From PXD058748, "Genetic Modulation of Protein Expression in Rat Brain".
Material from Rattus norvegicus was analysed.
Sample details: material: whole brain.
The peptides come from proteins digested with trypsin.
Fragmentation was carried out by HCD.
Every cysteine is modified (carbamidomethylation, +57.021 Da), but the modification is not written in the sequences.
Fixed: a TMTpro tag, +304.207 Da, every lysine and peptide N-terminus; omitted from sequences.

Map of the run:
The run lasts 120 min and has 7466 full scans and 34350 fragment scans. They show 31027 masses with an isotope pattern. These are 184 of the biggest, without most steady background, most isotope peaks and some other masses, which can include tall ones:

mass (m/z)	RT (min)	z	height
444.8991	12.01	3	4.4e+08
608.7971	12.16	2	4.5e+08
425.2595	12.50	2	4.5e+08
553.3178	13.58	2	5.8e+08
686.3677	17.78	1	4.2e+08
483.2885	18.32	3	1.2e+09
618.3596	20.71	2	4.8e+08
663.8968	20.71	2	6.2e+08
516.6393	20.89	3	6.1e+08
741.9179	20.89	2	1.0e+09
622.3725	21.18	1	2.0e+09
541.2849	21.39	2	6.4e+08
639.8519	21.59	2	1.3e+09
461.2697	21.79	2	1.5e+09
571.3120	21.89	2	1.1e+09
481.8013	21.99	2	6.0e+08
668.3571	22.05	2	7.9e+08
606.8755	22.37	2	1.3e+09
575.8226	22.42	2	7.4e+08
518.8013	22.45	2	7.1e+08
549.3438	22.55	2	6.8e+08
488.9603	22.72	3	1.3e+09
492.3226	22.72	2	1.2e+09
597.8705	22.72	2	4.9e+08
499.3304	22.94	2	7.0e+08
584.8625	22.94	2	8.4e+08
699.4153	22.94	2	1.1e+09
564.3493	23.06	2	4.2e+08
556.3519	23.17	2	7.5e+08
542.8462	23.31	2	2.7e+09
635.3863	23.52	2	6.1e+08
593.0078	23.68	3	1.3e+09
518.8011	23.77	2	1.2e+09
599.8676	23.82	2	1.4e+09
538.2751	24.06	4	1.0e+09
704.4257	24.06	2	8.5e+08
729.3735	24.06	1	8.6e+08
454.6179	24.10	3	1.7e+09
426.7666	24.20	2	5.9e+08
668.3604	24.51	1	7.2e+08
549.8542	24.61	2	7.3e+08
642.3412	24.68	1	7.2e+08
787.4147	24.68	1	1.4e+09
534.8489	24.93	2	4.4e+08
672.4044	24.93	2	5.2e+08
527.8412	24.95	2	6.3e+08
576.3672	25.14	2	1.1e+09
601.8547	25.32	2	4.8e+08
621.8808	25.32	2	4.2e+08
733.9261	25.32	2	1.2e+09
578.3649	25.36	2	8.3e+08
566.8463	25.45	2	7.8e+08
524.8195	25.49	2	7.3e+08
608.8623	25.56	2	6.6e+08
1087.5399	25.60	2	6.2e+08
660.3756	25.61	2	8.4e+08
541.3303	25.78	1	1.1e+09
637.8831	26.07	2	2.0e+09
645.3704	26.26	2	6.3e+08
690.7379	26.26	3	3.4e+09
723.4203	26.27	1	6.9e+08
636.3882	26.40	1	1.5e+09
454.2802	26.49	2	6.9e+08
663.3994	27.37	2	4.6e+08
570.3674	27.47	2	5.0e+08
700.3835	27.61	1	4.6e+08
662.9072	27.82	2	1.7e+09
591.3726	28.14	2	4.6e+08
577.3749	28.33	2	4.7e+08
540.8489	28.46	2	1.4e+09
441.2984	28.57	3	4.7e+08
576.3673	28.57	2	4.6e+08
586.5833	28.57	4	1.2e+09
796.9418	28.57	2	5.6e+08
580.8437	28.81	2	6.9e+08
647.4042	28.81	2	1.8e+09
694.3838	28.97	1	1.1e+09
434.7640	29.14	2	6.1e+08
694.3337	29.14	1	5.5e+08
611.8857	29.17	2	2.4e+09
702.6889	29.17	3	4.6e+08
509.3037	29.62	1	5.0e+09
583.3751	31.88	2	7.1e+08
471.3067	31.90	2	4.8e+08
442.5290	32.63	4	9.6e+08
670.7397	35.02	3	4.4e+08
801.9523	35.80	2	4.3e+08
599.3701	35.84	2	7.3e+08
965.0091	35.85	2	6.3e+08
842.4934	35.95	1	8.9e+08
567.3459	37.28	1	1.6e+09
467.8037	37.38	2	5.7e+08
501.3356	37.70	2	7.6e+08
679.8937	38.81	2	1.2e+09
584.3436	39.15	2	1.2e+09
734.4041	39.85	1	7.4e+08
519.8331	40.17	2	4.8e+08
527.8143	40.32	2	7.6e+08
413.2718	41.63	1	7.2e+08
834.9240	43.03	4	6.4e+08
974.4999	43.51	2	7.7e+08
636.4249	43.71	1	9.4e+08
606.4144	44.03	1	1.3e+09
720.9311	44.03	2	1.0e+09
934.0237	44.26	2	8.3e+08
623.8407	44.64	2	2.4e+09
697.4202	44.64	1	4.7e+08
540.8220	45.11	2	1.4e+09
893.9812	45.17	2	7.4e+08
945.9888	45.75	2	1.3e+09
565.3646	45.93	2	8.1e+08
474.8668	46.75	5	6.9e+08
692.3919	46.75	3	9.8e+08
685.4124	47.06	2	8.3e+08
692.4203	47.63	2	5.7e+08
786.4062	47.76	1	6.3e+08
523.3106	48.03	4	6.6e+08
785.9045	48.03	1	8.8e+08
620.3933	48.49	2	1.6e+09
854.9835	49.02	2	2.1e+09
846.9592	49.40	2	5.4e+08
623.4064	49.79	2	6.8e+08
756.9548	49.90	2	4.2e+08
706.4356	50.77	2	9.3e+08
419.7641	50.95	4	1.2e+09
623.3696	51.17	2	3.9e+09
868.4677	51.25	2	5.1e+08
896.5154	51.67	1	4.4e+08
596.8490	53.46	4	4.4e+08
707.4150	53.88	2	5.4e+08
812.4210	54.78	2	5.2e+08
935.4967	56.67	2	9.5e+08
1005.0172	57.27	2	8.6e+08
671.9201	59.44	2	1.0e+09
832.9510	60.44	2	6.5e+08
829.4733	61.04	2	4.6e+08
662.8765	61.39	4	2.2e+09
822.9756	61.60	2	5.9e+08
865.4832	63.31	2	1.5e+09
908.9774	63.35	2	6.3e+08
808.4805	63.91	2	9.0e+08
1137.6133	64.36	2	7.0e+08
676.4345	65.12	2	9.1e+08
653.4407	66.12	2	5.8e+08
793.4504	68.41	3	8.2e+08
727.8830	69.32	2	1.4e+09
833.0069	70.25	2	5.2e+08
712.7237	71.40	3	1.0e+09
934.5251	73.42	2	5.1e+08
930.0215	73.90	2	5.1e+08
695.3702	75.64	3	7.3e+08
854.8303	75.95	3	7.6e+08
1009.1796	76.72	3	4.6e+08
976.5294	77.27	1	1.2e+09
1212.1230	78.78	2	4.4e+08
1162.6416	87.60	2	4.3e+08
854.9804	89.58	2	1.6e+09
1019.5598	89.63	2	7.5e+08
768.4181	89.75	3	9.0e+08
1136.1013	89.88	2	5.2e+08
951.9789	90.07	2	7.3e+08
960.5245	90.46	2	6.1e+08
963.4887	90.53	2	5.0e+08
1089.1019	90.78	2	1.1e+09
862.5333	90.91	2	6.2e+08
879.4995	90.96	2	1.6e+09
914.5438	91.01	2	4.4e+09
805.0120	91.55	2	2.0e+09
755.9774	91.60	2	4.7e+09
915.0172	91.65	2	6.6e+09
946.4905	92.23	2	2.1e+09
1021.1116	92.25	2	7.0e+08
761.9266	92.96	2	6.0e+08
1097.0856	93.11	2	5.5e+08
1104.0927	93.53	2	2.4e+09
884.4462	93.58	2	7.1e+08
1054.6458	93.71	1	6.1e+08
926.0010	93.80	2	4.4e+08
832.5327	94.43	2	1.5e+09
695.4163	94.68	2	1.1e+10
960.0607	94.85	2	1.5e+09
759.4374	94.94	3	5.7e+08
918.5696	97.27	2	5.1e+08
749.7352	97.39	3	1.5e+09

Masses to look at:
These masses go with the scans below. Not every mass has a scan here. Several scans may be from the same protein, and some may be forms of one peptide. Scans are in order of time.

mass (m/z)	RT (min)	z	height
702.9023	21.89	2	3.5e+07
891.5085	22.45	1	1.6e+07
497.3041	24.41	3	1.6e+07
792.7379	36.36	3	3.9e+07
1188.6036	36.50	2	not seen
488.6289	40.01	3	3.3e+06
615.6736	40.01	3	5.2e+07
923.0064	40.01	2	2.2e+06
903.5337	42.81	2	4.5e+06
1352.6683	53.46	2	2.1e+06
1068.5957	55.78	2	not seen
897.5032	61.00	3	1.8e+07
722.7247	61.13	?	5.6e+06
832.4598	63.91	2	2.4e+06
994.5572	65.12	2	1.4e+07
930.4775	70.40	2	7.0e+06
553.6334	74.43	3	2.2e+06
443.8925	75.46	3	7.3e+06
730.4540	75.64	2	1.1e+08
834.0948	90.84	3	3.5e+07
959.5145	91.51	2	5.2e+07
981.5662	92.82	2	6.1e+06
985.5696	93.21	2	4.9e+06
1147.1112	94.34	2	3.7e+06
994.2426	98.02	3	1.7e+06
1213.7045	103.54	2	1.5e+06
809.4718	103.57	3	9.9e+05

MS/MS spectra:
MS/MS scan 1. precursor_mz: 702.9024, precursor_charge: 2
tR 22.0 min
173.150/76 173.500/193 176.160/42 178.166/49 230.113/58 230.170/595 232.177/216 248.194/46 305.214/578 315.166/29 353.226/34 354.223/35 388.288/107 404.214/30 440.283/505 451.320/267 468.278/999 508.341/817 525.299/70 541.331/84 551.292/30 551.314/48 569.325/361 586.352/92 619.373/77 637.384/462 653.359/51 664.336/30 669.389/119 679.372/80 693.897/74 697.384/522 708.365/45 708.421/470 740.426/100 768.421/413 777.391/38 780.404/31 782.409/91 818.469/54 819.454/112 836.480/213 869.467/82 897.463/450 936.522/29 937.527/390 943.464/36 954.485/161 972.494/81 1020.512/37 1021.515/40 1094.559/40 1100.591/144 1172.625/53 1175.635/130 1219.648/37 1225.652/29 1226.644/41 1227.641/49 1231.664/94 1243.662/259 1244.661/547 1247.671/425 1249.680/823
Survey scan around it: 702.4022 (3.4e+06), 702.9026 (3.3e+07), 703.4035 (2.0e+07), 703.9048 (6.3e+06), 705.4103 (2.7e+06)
Ranked matches:
* YTQAEGK	very strong, 99%
Source protein: acylphosphatase (Acyp1, A0A0G2K899)
Ions assigned:
230.113  TQ internal
305.214  cleaved tag
440.283  a1
451.320  y1
468.278  b1
508.341  y2
541.331  a2
551.314  b2-H2O
569.325  b2
619.373  y3-H2O
637.384  y3
669.389  a3
679.372  b3-H2O
693.897  p-H2O++
697.384  b3
708.421  y4
740.426  a4
768.421  b4
818.469  y5-H2O
819.454  y5-NH3
836.480  y5
869.467  a5
897.463  b5
937.527  y6
954.485  b6

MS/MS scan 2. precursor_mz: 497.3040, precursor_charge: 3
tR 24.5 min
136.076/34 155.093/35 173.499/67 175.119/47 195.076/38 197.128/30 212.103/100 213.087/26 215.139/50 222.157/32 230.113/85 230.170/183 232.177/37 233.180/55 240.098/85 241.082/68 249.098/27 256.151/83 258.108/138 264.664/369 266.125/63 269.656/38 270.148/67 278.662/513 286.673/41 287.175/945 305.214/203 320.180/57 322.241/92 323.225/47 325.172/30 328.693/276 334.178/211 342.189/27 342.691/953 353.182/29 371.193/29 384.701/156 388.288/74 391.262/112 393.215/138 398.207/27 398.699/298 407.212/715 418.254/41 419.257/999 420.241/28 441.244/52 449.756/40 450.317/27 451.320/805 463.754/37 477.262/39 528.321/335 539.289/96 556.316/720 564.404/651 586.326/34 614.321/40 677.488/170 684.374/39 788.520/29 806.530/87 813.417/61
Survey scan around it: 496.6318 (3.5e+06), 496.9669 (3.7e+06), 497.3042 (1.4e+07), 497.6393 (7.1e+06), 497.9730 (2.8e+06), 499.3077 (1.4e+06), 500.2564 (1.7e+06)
Ranked matches:
* NHQEILK	very strong, 99%
Source protein: Ring finger protein 214 (Rnf214, D4A3V4)
Ions assigned:
230.113  QE-CO internal
240.098  QE-H2O internal
258.108  QE internal
266.125  HQ internal
269.656  b2-H2O++
270.148  b2-NH3++
278.662  b2++
305.214  cleaved tag
334.178  b3-NH3++
342.691  b3++
353.182  QEI-H2O internal
371.193  QEI internal
391.262  a1
398.207  b4-H2O++
398.699  b4-NH3++
407.212  b4++
419.257  b1
451.320  y1
463.754  b5++
528.321  a2
539.289  b2-NH3
556.316  b2
564.404  y2
677.488  y3
684.374  b3
788.520  y4-H2O
806.530  y4
813.417  b4

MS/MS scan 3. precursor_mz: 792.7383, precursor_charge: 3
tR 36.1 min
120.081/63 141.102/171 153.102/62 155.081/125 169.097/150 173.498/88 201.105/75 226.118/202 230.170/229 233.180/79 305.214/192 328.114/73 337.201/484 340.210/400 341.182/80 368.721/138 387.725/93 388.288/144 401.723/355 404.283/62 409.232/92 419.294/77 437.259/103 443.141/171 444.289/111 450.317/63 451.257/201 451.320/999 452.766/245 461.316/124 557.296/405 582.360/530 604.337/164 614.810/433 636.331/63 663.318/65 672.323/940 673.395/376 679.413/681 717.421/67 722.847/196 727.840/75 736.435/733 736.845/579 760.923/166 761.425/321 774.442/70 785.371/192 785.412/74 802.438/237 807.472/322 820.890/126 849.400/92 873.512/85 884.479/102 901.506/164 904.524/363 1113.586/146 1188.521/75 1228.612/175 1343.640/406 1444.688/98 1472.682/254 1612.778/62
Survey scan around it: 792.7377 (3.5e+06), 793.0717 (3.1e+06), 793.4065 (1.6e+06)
Ranked matches:
* RPDEVPDDDEPAGPMK	very strong, 99%
Source protein: Isoform 1 of Neuroplastin (Nptn, P97546-1) (or a close relative)
Ions assigned:
141.102  PA-CO internal
155.081  GP internal
169.097  PA internal
226.118  PAG internal
305.214  cleaved tag
328.114  PDD internal
337.201  b3++
340.210  y3++
368.721  y4++
401.723  b4++
443.141  PDDD internal
451.257  b5++
451.320  y1
452.766  y6++
461.316  b1
557.296  b7++
582.360  y2
614.810  b8++
663.318  b9-H2O++
672.323  b9++
673.395  b3
679.413  y3
727.840  b10-H2O++
736.435  y4
736.845  b10++
774.442  a4
785.371  b11++
785.412  b4-NH3
802.438  b4
807.472  y5
820.890  b12++
849.400  b13++
873.512  a5
884.479  b5-NH3
901.506  b5
904.524  y6
1113.586  b7
1228.612  b8
1343.640  b9
1444.688  a10
1472.682  b10

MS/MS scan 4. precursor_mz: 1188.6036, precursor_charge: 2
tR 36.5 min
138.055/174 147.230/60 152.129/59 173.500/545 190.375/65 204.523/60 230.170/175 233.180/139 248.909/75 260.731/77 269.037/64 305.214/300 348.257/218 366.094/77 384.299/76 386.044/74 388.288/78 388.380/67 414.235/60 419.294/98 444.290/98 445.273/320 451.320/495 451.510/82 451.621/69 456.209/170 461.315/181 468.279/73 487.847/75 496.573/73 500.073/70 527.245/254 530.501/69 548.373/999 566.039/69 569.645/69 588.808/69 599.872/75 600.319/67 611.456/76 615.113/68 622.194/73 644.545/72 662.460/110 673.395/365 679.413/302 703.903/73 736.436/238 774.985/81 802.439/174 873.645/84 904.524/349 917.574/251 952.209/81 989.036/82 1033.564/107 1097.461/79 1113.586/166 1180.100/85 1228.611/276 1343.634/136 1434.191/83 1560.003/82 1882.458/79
Same neutral mass as scan 3, at another charge and at about the same time. Shared peaks include that scan's b4, b7, b8, b9, y1, y3, y4 and y6.
Ranked matches:
* RPDEVPDDDEPAGPMK	very strong, 98%
Source protein: Isoform 1 of Neuroplastin (Nptn, P97546-1) (or a close relative)
Ions assigned:
305.214  cleaved tag
451.320  y1
461.315  b1
673.395  b3
679.413  y3
736.436  y4
802.439  b4
904.524  y6
1033.564  y7
1113.586  b7
1180.100  p-NH3++
1228.611  b8
1343.634  b9

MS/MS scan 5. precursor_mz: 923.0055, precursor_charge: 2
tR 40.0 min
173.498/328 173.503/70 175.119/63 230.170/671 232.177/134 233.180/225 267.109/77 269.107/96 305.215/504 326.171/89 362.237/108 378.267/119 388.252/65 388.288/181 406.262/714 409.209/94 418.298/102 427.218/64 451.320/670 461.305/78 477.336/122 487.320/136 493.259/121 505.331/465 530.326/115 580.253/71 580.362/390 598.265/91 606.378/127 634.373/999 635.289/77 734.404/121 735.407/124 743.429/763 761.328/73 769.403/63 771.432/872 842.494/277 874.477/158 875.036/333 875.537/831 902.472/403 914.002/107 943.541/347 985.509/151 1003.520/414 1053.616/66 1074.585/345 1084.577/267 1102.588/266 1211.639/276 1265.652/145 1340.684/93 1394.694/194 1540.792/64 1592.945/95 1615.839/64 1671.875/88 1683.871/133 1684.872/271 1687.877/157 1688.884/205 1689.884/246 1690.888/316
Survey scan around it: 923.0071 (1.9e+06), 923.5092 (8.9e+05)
Ranked matches:
* TVEHMTVYEK	very strong, 99%
Source protein: Glycerophosphocholine cholinephosphodiesterase ENPP6 (Enpp6, B0BND0)
Ions assigned:
267.109  EH internal
269.107  HM internal
305.215  cleaved tag
378.267  a1
406.262  b1
451.320  y1
477.336  a2
487.320  b2-H2O
493.259  b6-H2O++
505.331  b2
580.362  y2
606.378  a3
634.373  b3
743.429  y3
771.432  b4
842.494  y4
874.477  a5
902.472  b5
914.002  p-H2O++
943.541  y5
985.509  b6-H2O
1003.520  b6
1074.585  y6
1084.577  b7-H2O
1102.588  b7
1211.639  y7
1265.652  b8
1340.684  y8
1394.694  b9

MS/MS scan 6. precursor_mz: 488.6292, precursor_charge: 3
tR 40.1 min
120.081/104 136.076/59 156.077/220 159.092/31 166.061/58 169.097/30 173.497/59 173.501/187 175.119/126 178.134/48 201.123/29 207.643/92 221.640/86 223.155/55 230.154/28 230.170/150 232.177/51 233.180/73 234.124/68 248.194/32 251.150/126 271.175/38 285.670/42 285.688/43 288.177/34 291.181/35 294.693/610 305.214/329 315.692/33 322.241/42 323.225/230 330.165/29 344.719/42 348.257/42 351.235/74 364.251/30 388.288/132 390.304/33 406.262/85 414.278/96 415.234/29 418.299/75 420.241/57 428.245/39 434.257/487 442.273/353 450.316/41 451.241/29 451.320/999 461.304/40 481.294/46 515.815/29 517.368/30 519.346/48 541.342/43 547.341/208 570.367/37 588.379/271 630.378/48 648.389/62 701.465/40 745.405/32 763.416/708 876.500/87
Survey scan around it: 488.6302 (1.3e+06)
Ranked matches:
* ELTDLHK	very strong, 98%
Source protein: TATA element modulatory factor 1 (Tmf1, A0A0G2JZ48)
Ions assigned:
223.155  LH-CO internal
251.150  LH internal
294.693  y2++
305.214  cleaved tag
330.165  LTD internal
351.235  y3++
406.262  a1
434.257  b1
451.320  y1
515.815  y6++
519.346  a2
547.341  b2
570.367  y2-H2O
588.379  y2
630.378  b3-H2O
648.389  b3
701.465  y3
745.405  b4-H2O
763.416  b4
876.500  b5

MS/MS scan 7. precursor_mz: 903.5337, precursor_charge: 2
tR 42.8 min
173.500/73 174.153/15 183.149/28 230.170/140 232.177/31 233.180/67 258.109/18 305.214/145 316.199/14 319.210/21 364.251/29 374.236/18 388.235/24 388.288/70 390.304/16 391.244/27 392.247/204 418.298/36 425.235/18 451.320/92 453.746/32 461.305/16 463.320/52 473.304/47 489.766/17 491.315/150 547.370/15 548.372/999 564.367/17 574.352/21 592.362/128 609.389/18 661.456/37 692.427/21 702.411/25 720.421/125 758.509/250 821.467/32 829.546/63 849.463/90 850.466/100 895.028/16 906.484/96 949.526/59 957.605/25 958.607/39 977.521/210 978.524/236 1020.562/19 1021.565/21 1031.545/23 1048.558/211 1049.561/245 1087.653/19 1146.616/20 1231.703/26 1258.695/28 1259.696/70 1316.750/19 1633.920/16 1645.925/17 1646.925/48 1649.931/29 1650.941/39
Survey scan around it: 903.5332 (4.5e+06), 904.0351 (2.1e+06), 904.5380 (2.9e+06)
Ranked matches:
* SVTQEGAAPLPK	very strong, 99%
Source protein: Fibulin-2 (Fbln2, G3V6X1)
Ions assigned:
258.109  QE internal
305.214  cleaved tag
364.251  a1
392.247  b1
451.320  y1
463.320  a2
473.304  b2-H2O
491.315  b2
548.372  y2
564.367  a3
574.352  b3-H2O
592.362  b3
661.456  y3
692.427  a4
702.411  b4-H2O
720.421  b4
758.509  y4
821.467  a5
829.546  y5
849.463  b5
895.028  p-NH3++
906.484  b6
949.526  a7
957.605  y7
977.521  b7
978.524  b7 13C
1020.562  a8
1021.565  a8 13C
1048.558  b8
1049.561  b8 13C
1258.695  b10

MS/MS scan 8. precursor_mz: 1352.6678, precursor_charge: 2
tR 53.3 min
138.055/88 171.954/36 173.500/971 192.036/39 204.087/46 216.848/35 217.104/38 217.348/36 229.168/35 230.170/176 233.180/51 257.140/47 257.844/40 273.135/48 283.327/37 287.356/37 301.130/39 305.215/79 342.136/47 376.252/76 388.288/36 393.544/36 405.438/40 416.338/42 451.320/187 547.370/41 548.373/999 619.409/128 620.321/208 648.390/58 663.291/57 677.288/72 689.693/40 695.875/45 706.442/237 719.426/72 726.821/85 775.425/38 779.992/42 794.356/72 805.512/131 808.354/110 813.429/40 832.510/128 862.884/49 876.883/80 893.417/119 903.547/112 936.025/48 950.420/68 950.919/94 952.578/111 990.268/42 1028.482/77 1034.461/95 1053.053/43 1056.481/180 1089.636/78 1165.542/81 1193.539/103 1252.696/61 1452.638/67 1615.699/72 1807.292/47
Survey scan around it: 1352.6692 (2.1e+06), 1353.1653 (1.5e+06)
Ranked matches:
* AEDSGEYHCVYHFVSAPK	very strong, 99%
Source protein: Isoform 1 of Neuroplastin (Nptn, P97546-1) (or a close relative)
Ions assigned:
273.135  YH-CO internal
301.130  YH internal
305.215  cleaved tag
376.252  b1
451.320  y1
548.373  y2
619.409  y3
620.321  b3
677.288  b9++
706.442  y4
726.821  b10++
805.512  y5
808.354  b11++
876.883  b12++
893.417  b6
950.420  b13++
950.919  b13++ 13C
952.578  y6
1028.482  a7
1034.461  b15-H2O++
1056.481  b7
1089.636  y7
1165.542  a8
1193.539  b8
1252.696  y8
1452.638  b10
1615.699  b11

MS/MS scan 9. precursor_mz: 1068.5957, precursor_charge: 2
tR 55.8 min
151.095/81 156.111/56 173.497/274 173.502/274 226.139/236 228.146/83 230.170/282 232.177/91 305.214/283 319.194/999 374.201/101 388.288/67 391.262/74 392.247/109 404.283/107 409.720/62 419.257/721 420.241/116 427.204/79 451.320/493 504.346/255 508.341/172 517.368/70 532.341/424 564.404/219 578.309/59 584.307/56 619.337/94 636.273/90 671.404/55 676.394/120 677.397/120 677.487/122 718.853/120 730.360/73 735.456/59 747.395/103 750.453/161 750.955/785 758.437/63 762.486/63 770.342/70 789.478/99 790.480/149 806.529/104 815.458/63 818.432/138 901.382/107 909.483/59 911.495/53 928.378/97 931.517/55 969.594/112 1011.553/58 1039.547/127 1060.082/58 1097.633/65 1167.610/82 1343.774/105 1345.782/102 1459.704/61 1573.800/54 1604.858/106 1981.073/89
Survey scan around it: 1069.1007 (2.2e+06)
Ranked matches:
* NIPEGSHQYELLK	very strong, 99%
Source protein: MOB kinase activator 1A (Mob1a, Q3T1J9)
Ions assigned:
305.214  cleaved tag
391.262  a1
419.257  b1
451.320  y1
504.346  a2
532.341  b2
564.404  y2
584.307  b8++
636.273  PEGSHQ internal
677.487  y3
730.360  b10++
758.437  b4
806.529  y4
815.458  b5
969.594  y5
1011.553  a7
1039.547  b7
1060.082  p-NH3++
1167.610  b8
1459.704  b10
1604.858  y11

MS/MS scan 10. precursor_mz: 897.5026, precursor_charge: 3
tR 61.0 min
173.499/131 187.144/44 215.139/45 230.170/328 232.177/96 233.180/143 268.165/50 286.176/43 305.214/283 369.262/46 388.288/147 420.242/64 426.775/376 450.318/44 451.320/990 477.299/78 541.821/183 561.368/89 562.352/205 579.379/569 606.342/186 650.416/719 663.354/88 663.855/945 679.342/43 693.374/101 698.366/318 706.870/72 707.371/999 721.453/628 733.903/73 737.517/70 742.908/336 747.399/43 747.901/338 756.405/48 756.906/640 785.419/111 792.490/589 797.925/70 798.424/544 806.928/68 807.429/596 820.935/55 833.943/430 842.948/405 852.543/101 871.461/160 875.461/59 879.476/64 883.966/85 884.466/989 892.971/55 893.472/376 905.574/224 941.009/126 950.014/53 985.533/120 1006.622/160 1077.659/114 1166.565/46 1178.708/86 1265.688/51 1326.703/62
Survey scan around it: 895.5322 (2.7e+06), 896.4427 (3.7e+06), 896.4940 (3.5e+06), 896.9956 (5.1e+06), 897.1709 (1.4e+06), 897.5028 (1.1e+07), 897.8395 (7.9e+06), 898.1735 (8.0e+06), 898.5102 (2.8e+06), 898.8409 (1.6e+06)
Ranked matches:
* KDTEEDSVTATLAAAQK	very strong, 99%
Source protein: Coiled-coil and C2 domain-containing protein 1B (Cc2d1b, Q5FVK6)
Ions assigned:
187.144  TL-CO internal
215.139  TL internal
268.165  ATL-H2O internal
286.176  ATL internal
305.214  cleaved tag
369.262  b1++
426.775  b2++
451.320  y1
477.299  b3++
541.821  b4++
561.368  y2-H2O
562.352  y2-NH3
579.379  y2
606.342  b5++
650.416  y3
663.855  b6++
698.366  b7-H2O++
707.371  b7++
721.453  y4
737.517  b1
747.901  b8-H2O++
756.906  b8++
792.490  y5
798.424  b9-H2O++
807.429  b9++
833.943  b10-H2O++
842.948  b10++
852.543  b2
884.466  b11-H2O++
893.472  b11++
905.574  y6
941.009  b12-H2O++
950.014  b12++
985.533  b13++
1006.622  y7
1077.659  y8
1178.708  y9
1326.703  b6

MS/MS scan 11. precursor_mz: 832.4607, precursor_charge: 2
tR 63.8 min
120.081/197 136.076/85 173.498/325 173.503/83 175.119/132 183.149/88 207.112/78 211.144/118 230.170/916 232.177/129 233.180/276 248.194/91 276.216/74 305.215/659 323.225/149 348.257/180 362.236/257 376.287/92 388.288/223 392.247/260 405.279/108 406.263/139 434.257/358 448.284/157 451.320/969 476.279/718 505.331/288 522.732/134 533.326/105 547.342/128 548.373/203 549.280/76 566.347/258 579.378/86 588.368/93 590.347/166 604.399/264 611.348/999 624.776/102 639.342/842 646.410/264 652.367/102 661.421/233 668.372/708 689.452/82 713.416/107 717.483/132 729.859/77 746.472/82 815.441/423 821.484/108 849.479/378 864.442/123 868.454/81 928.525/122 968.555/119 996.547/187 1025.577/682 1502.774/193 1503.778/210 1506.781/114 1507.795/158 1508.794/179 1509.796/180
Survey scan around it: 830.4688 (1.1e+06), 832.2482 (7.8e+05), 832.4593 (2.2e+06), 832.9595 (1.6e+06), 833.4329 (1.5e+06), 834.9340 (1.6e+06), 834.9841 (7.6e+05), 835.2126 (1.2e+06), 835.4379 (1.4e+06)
Ranked matches:
* GNYPLFGCK	very strong, 99%
Source protein: mRNA cap guanine-N(7) methyltransferase (Rnmt, Q5U2U7)
Ions assigned:
120.081  Imm-F
136.076  Imm-Y
183.149  PL-CO internal
211.144  PL internal
305.215  cleaved tag
362.236  b1
448.284  a2
451.320  y1
476.279  b2
611.348  y2
639.342  b3
668.372  y3
815.441  y4
821.484  a5
849.479  b5
928.525  y5
968.555  a6
996.547  b6
1025.577  y6

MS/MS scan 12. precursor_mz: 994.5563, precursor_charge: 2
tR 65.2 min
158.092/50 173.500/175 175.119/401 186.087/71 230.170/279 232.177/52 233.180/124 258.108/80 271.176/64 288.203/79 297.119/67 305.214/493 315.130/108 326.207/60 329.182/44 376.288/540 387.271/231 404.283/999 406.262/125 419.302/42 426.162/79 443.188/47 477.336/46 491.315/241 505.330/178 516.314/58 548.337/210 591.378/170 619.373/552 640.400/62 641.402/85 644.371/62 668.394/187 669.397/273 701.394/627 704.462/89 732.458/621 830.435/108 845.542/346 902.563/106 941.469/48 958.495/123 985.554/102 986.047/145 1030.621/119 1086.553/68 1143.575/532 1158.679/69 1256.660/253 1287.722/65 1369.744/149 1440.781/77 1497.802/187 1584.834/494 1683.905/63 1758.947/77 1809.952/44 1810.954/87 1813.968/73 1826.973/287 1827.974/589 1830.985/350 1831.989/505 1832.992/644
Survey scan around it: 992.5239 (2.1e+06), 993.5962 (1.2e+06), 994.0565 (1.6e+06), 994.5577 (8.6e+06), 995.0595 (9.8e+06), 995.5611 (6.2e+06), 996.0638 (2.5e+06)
Ranked matches:
* VSGALLGQQEGQEVLR	very strong, 99%
Source protein: SKI3 subunit of superkiller complex (Skic3, D3ZL50)
Ions assigned:
158.092  y1-NH3
175.119  y1
186.087  GQ internal
258.108  QE internal
271.176  y2-NH3
288.203  y2
297.119  QEG-H2O internal
305.214  cleaved tag
315.130  QEG internal
329.182  SGAL internal
376.288  a1
387.271  y3
404.283  b1
443.188  GQQE internal
491.315  b2
516.314  y4
548.337  b3
591.378  a4
619.373  b4
644.371  y5
701.394  y6
704.462  a5
732.458  b5
830.435  y7
845.542  b6
902.563  b7
941.469  y8-NH3
958.495  y8
985.554  p-H2O++
986.047  p-NH3++
1030.621  b8
1086.553  y9
1143.575  y10
1158.679  b9
1256.660  y11
1287.722  b10
1369.744  y12
1440.781  y13
1497.802  y14
1584.834  y15

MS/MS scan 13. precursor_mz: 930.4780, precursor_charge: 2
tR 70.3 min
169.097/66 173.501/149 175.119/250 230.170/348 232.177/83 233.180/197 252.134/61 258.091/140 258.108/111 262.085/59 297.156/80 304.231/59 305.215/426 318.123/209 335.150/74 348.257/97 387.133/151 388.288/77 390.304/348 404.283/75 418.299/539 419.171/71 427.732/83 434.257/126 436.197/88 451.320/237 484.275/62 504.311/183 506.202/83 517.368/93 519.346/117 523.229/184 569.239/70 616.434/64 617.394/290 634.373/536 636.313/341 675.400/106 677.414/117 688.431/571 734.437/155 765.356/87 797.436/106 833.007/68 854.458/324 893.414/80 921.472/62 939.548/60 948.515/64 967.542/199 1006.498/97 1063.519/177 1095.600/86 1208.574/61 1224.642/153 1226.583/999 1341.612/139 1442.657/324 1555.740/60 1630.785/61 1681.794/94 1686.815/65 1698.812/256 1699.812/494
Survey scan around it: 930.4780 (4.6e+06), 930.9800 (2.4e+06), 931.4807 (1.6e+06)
Ranked matches:
* LTDYGLQEISTCR	very strong, 99%
Source protein: STAM-binding protein (Stambp, Q8R424)
Ions assigned:
175.119  y1
258.108  QE internal
262.085  TC internal
305.215  cleaved tag
318.123  y2-NH3
335.150  y2
390.304  a1
418.299  b1
419.171  y3-NH3
436.197  y3
484.275  LQEI internal
506.202  y4-NH3
519.346  b2
523.229  y4
634.373  b3
636.313  y5
765.356  y6
797.436  b4
854.458  b5
893.414  y7
921.472  p-H2O++
939.548  a6
967.542  b6
1006.498  y8
1063.519  y9
1095.600  b7
1208.574  y10-H2O
1224.642  b8
1226.583  y10
1341.612  y11
1442.657  y12

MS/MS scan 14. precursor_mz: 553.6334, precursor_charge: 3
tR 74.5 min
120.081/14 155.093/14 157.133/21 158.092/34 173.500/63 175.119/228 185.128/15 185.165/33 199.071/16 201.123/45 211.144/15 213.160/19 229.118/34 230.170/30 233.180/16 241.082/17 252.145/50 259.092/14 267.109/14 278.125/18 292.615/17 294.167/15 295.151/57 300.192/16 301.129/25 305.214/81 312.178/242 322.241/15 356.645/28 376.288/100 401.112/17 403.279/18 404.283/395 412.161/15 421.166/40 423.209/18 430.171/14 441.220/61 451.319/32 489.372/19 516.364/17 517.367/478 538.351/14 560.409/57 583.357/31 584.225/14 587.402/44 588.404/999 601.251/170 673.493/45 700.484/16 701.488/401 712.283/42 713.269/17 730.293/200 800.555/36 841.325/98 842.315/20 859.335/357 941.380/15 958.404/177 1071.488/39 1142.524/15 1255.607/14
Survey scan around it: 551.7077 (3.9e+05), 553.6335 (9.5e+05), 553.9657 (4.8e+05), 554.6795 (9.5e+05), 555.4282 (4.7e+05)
Ranked matches:
* VLALVEECEHR	very strong, 99%
Source protein: Tuftelin-interacting protein 11 (Tfip11, Q5U2Y6)
Ions assigned:
157.133  LA-CO internal
158.092  y1-NH3
175.119  y1
185.128  LA internal
185.165  LV-CO internal
201.123  VE-CO internal
213.160  LV internal
229.118  VE internal
241.082  EE-H2O internal
259.092  EE internal
267.109  EH internal
292.615  y4-NH3++
294.167  y2-H2O
295.151  y2-NH3
301.129  y4++
305.214  cleaved tag
312.178  y2
356.645  y5-H2O++
376.288  a1
404.283  b1
421.166  y6-H2O++
423.209  y3-H2O
430.171  y6++
441.220  y3
489.372  a2
517.367  b2
560.409  a3
584.225  y4-NH3
588.404  b3
601.251  y4
673.493  a4
701.488  b4
712.283  y5-H2O
713.269  y5-NH3
730.293  y5
800.555  b5
841.325  y6-H2O
842.315  y6-NH3
859.335  y6
941.380  y7-NH3
958.404  y7
1071.488  y8
1142.524  y9
1255.607  y10

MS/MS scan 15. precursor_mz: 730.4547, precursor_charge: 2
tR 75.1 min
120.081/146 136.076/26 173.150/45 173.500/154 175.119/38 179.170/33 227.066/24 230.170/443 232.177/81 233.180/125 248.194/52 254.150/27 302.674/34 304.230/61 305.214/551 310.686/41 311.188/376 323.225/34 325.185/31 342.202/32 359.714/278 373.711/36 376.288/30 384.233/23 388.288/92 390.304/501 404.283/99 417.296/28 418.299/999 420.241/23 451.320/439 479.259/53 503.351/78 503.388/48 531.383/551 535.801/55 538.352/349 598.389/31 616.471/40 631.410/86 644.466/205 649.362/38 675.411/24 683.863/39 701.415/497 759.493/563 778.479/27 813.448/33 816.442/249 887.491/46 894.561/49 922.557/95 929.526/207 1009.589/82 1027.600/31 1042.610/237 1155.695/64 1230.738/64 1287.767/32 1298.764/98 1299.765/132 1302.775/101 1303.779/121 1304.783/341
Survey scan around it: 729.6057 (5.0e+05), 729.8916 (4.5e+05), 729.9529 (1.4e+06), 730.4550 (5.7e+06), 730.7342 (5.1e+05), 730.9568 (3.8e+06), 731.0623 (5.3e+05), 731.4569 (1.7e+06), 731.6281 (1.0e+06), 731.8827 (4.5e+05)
Ranked matches:
* ILLDYSK	moderate, 70%
Ions assigned:
136.076  Imm-Y
305.214  cleaved tag
342.202  LLD internal
390.304  a1
418.299  b1
451.320  y1
503.388  a2
531.383  b2
538.352  y2
616.471  a3
644.466  b3
701.415  y3
759.493  b4
816.442  y4
894.561  a5
922.557  b5
929.526  y5
1009.589  b6
1042.610  y6

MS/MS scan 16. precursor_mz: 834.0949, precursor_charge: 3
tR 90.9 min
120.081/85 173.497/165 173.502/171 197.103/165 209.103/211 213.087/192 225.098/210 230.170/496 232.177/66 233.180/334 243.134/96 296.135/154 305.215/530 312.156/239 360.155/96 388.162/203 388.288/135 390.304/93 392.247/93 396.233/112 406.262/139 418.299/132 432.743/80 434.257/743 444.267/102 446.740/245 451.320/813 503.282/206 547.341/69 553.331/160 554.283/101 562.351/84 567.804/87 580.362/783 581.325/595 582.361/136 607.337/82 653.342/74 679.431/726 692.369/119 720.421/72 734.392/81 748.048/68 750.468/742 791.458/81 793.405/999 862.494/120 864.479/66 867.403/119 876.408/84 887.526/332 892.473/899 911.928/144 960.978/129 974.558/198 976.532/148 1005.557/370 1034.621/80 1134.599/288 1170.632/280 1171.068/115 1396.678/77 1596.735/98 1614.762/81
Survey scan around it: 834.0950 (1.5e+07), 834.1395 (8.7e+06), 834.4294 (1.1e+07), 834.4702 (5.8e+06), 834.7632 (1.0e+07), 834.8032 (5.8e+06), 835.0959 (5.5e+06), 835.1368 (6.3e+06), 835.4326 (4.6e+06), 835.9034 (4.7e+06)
Ranked matches:
* EFPDVLECTMSHAVEK	very strong, 99%
Source protein: Glutamate--cysteine ligase regulatory subunit (Gclm, P48508)
Ions assigned:
120.081  Imm-F
197.103  SH-CO internal
209.103  HA internal
213.087  PD internal
225.098  SH internal
243.134  LE internal
296.135  SHA internal
305.215  cleaved tag
312.156  PDV internal
360.155  FPD internal
406.262  a1
434.257  b1
444.267  y5++
451.320  y1
553.331  a2
554.283  PDVLE internal
562.351  y2-H2O
580.362  y2
581.325  b2
679.431  y3
750.468  y4
793.405  b4
864.479  a5
887.526  y5
892.473  b5
974.558  y6
1005.557  b6
1134.599  b7

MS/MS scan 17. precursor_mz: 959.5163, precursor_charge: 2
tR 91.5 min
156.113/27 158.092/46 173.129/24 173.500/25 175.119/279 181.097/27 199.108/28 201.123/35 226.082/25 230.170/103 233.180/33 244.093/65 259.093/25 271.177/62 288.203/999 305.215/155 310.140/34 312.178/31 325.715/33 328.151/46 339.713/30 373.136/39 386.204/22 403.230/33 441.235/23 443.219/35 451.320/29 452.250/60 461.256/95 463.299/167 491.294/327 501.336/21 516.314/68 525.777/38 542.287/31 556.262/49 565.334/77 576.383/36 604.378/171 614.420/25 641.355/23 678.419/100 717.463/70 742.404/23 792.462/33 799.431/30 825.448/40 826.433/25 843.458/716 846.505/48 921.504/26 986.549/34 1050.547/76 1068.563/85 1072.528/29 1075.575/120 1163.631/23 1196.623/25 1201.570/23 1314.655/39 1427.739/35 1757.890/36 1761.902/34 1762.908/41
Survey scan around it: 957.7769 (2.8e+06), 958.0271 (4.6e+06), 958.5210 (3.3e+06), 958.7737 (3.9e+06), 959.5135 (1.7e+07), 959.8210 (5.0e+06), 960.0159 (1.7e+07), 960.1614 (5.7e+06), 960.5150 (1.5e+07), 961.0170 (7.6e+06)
Ranked matches:
* WILENDPTELDLR	very strong, 99%
Source protein: E3 ubiquitin-protein ligase NEDD4 (Nedd4, Q62940)
Ions assigned:
158.092  y1-NH3
175.119  y1
181.097  PT-H2O internal
199.108  PT internal
226.082  EN-H2O internal
244.093  EN internal
271.177  y2-NH3
288.203  y2
305.215  cleaved tag
310.140  PTE-H2O internal
328.151  PTE internal
386.204  y3-NH3
403.230  y3
441.235  PTEL internal
463.299  a1
491.294  b1
516.314  y4
556.262  PTELD internal
576.383  a2
604.378  b2
717.463  b3
825.448  y7-H2O
826.433  y7-NH3
843.458  y7
846.505  b4
1072.528  y9
1075.575  b6
1201.570  y10
1314.655  y11
1427.739  y12

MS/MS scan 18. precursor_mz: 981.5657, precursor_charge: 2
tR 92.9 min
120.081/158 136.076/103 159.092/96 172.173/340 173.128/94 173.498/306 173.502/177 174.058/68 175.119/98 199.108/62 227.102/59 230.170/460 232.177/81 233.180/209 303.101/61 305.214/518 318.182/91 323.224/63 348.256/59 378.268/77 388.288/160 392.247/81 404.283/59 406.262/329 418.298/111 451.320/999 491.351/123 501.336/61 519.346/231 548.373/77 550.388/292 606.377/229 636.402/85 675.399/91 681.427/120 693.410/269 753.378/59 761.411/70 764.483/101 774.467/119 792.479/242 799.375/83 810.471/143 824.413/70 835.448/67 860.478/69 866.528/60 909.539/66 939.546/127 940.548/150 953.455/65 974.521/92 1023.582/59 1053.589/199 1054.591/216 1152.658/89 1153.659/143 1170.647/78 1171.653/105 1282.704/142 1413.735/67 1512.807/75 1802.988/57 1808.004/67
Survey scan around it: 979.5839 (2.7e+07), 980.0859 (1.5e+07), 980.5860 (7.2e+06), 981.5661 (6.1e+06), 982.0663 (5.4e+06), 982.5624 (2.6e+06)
Ranked matches:
* TLSSVFNVEMVK	very strong, 99%
Source protein: ATP synthase mitochondrial F1 complex assembly factor 1 (Predicted), isoform CRA_a (Atpaf1, A6JZ48)
Ions assigned:
120.081  Imm-F
305.214  cleaved tag
378.268  a1
406.262  b1
451.320  y1
491.351  a2
501.336  b2-H2O
519.346  b2
550.388  y2
606.377  b3
675.399  b4-H2O
681.427  y3
693.410  b4
764.483  a5
774.467  b5-H2O
792.479  b5
810.471  y4
909.539  y5
939.546  b6
940.548  b6 13C
1023.582  y6
1053.589  b7
1054.591  b7 13C
1152.658  b8
1170.647  y7
1171.653  y7 13C

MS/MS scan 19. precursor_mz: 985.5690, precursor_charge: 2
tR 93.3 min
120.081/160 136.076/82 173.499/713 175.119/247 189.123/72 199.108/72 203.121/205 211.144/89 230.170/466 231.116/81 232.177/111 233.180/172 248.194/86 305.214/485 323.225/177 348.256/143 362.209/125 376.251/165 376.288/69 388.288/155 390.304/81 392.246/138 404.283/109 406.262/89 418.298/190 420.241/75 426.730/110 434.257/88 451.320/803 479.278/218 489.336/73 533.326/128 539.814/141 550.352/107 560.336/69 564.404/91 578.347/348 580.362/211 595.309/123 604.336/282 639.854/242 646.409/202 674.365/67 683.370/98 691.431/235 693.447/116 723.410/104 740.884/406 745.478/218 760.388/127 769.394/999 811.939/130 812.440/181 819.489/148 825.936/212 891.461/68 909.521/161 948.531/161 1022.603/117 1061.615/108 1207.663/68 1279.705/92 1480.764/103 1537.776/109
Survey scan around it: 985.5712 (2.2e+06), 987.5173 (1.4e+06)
Ranked matches:
* SSVIQELSELEK	very strong, 99%
Source protein: Glutamate receptor ionotropic, NMDA 3A (Grin3a, Q9R1M7)
Ions assigned:
305.214  cleaved tag
392.246  b1
451.320  y1
479.278  b2
550.352  a3
560.336  b3-H2O
578.347  b3
580.362  y2
691.431  b4
693.447  y3
819.489  b5
909.521  y5
948.531  b6
1022.603  y6
1061.615  b7
1279.705  y8

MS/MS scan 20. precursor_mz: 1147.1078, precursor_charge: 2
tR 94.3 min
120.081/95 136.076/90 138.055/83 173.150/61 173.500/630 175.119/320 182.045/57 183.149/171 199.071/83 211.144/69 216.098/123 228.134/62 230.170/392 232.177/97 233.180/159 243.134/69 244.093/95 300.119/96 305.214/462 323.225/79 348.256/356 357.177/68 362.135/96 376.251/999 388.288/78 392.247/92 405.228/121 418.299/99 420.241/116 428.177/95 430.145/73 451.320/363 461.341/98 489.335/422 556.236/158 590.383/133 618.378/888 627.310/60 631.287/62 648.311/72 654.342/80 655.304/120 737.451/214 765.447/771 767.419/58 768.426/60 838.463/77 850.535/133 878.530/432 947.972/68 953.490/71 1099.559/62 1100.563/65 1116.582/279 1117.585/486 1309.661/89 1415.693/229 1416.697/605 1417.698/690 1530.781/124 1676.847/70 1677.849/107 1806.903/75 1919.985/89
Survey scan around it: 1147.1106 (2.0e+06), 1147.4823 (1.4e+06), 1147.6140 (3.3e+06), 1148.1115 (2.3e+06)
Ranked matches:
* ALEFIPSDQQVINEMVR	very strong, 99%
Source protein: Pumilio homolog 1 (Pum1, A6ISP6)
Ions assigned:
120.081  Imm-F
175.119  y1
183.149  IP-CO internal
211.144  IP internal
216.098  DQ-CO internal
228.134  QV internal
243.134  LE internal
244.093  DQ internal
300.119  PSD internal
305.214  cleaved tag
348.256  a1
357.177  INE internal
376.251  b1
405.228  y3
428.177  PSDQ internal
461.341  a2
489.335  b2
556.236  PSDQQ internal
590.383  a3
618.378  b3
631.287  y5-NH3
648.311  y5
655.304  PSDQQV internal
737.451  a4
765.447  b4
850.535  a5
878.530  b5
1099.559  y9-NH3
1100.563  y9-NH3 13C
1116.582  y9
1415.693  y12

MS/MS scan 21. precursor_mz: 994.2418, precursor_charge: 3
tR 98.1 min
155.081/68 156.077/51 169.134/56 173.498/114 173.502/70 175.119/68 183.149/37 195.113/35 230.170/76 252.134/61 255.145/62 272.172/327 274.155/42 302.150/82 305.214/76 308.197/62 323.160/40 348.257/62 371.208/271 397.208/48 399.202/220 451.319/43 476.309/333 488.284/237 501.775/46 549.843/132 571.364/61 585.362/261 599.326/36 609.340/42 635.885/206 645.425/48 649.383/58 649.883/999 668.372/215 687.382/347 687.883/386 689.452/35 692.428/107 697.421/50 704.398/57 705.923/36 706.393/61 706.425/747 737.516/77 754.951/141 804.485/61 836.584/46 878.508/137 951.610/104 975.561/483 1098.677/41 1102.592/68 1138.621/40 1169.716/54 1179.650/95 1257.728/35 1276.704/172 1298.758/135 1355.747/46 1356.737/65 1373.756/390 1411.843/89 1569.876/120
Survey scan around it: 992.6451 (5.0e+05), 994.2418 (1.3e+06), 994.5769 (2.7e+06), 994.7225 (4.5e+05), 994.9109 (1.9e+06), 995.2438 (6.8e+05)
Ranked matches:
* KVDFAELPVPPGFPPIPGLEPR	very strong, 99%
Source protein: Coiled-coil and C2 domain-containing protein 1B (Cc2d1b, Q5FVK6)
Ions assigned:
155.081  PG internal
175.119  y1
195.113  PP internal
252.134  PPG internal
255.145  y2-NH3
272.172  y2
302.150  PGF internal
305.214  cleaved tag
308.197  PPI internal
397.208  PGLE internal
399.202  PPGF internal
476.309  b3++
488.284  y9++
549.843  b4++
585.362  b5++
609.340  PGFPPI internal
649.883  b6++
668.372  y6
687.382  y13++
687.883  y13++ 13C
697.421  b7-H2O++
706.425  b7++
737.516  b1
754.951  b8++
804.485  b9++
836.584  b2
878.508  y8
951.610  b3
975.561  y9
1098.677  b4
1169.716  b5
1179.650  y11
1276.704  y12
1298.758  b6
1355.747  y13-H2O
1356.737  y13-NH3
1373.756  y13
1411.843  b7
1569.876  y15

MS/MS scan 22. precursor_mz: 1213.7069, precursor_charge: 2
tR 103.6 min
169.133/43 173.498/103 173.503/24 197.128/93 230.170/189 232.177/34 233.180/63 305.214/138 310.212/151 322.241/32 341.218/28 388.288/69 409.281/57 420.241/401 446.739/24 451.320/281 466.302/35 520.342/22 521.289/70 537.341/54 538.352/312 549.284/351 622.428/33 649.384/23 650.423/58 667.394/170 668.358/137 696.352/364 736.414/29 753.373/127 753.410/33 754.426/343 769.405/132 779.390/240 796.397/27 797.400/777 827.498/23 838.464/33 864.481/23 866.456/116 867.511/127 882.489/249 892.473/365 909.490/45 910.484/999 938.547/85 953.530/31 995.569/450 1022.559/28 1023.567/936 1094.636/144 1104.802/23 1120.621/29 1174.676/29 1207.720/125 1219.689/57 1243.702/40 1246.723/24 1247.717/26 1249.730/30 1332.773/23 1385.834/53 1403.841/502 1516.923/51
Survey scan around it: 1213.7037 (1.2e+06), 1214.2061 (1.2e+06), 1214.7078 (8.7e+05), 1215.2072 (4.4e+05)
Ranked matches:
* DEFTIIPVLVGALSESK	very strong, 99%
Source protein: Protein MEMO1 (Memo1, Q4QQR9)
Ions assigned:
169.133  PV-CO internal
197.128  PV internal
305.214  cleaved tag
310.212  IPV internal
341.218  LVGA internal
409.281  PVLV internal
420.241  b1
451.320  y1
466.302  PVLVG internal
520.342  y2-H2O
521.289  a2
537.341  PVLVGA internal
538.352  y2
549.284  b2
649.384  y3-H2O
667.394  y3
668.358  a3
696.352  b3
736.414  y4-H2O
754.426  y4
769.405  a4
779.390  b4-H2O
797.400  b4
867.511  y5
882.489  a5
892.473  b5-H2O
910.484  b5
938.547  y6
995.569  y7
1023.567  b6
1094.636  y8
1120.621  b7
1207.720  y9
1219.689  b8
1332.773  b9
1385.834  y11-H2O
1403.841  y11
1516.923  y12

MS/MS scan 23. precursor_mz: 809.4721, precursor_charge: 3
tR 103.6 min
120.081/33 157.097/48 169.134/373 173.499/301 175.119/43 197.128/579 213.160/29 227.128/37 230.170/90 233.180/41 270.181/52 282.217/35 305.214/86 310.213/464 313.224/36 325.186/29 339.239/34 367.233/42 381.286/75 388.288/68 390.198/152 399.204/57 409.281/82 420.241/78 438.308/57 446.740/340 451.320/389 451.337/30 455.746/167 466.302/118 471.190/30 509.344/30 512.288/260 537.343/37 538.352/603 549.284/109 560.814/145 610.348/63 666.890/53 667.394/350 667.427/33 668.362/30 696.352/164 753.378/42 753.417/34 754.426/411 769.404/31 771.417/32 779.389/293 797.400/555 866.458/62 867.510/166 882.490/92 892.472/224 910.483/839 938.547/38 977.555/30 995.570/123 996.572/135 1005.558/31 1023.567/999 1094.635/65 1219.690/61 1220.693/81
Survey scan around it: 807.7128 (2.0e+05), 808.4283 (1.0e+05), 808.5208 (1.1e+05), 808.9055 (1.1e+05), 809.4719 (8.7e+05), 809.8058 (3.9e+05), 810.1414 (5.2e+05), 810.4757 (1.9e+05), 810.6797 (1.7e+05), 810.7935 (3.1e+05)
The same neutral mass as scan 22, in a different charge state and at about the same time. Shared peaks include scan 22's y1, y2, y3, y4, y5, y6, y7 and y8.
Ranked matches:
* DEFTIIPVLVGALSESK	very strong, 99%
Source protein: Protein MEMO1 (Memo1, Q4QQR9)
Ions assigned:
120.081  Imm-F
157.097  VG internal
169.134  PV-CO internal
197.128  PV internal
213.160  VL internal
270.181  LVG internal
305.214  cleaved tag
310.213  IPV internal
409.281  PVLV internal
420.241  b1
451.320  y1
466.302  PVLVG internal
537.343  PVLVGA internal
538.352  y2
549.284  b2
667.394  y3
668.362  a3
696.352  b3
754.426  y4
769.404  a4
779.389  b4-H2O
797.400  b4
867.510  y5
882.490  a5
892.472  b5-H2O
910.483  b5
938.547  y6
977.555  y7-H2O
995.570  y7
996.572  y7 13C
1005.558  b6-H2O
1023.567  b6
1094.635  y8
1219.690  b8
1220.693  b8 13C

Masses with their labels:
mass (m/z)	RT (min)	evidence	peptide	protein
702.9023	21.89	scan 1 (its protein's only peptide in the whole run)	YTQAEGK	Acyp1 (rests on one peptide)
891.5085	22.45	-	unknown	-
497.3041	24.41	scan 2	NHQEILK	Rnf214
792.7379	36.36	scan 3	RPDEVPDDDEPAGPMK	Nptn (or a close relative)
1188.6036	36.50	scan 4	RPDEVPDDDEPAGPMK	Nptn (or a close relative)
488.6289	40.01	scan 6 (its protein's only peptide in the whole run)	ELTDLHK	Tmf1 (rests on one peptide)
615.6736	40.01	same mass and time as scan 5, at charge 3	TVEHMTVYEK	Enpp6
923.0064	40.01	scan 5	TVEHMTVYEK	Enpp6
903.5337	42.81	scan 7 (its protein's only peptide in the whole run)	SVTQEGAAPLPK	Fbln2 (rests on one peptide)
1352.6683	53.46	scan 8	AEDSGEYHCVYHFVSAPK	Nptn (or a close relative)
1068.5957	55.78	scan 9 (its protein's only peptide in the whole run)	NIPEGSHQYELLK	Mob1a (rests on one peptide)
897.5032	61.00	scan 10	KDTEEDSVTATLAAAQK	Cc2d1b
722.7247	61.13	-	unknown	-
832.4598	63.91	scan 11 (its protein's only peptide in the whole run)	GNYPLFGCK	Rnmt (rests on one peptide)
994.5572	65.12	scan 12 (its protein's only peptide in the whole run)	VSGALLGQQEGQEVLR	Skic3 (rests on one peptide)
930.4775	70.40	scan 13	LTDYGLQEISTCR	Stambp
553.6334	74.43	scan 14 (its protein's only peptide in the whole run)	VLALVEECEHR	Tfip11 (rests on one peptide)
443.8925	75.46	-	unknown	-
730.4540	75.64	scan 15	ILLDYSK (uncertain)	-
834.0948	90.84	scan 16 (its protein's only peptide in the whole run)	EFPDVLECTMSHAVEK	Gclm (rests on one peptide)
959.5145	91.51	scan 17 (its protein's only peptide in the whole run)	WILENDPTELDLR	Nedd4 (rests on one peptide)
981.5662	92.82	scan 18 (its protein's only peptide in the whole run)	TLSSVFNVEMVK	Atpaf1 (rests on one peptide)
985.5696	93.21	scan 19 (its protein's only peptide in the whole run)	SSVIQELSELEK	Grin3a (rests on one peptide)
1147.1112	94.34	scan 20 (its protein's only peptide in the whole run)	ALEFIPSDQQVINEMVR	Pum1 (rests on one peptide)
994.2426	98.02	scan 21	KVDFAELPVPPGFPPIPGLEPR	Cc2d1b
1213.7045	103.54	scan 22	DEFTIIPVLVGALSESK	Memo1
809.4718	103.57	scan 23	DEFTIIPVLVGALSESK	Memo1

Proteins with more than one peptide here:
- Scans 3, 4 and 8: 2 peptides of Isoform 1 of Neuroplastin (Nptn, P97546-1). These scans cover residues 93-110 and 248-263 of its 281 residues. Each could also come from a close relative.
- Scans 10 and 21: 2 peptides of Coiled-coil and C2 domain-containing protein 1B (Cc2d1b, Q5FVK6). These scans cover residues 433-471 of its 850 residues.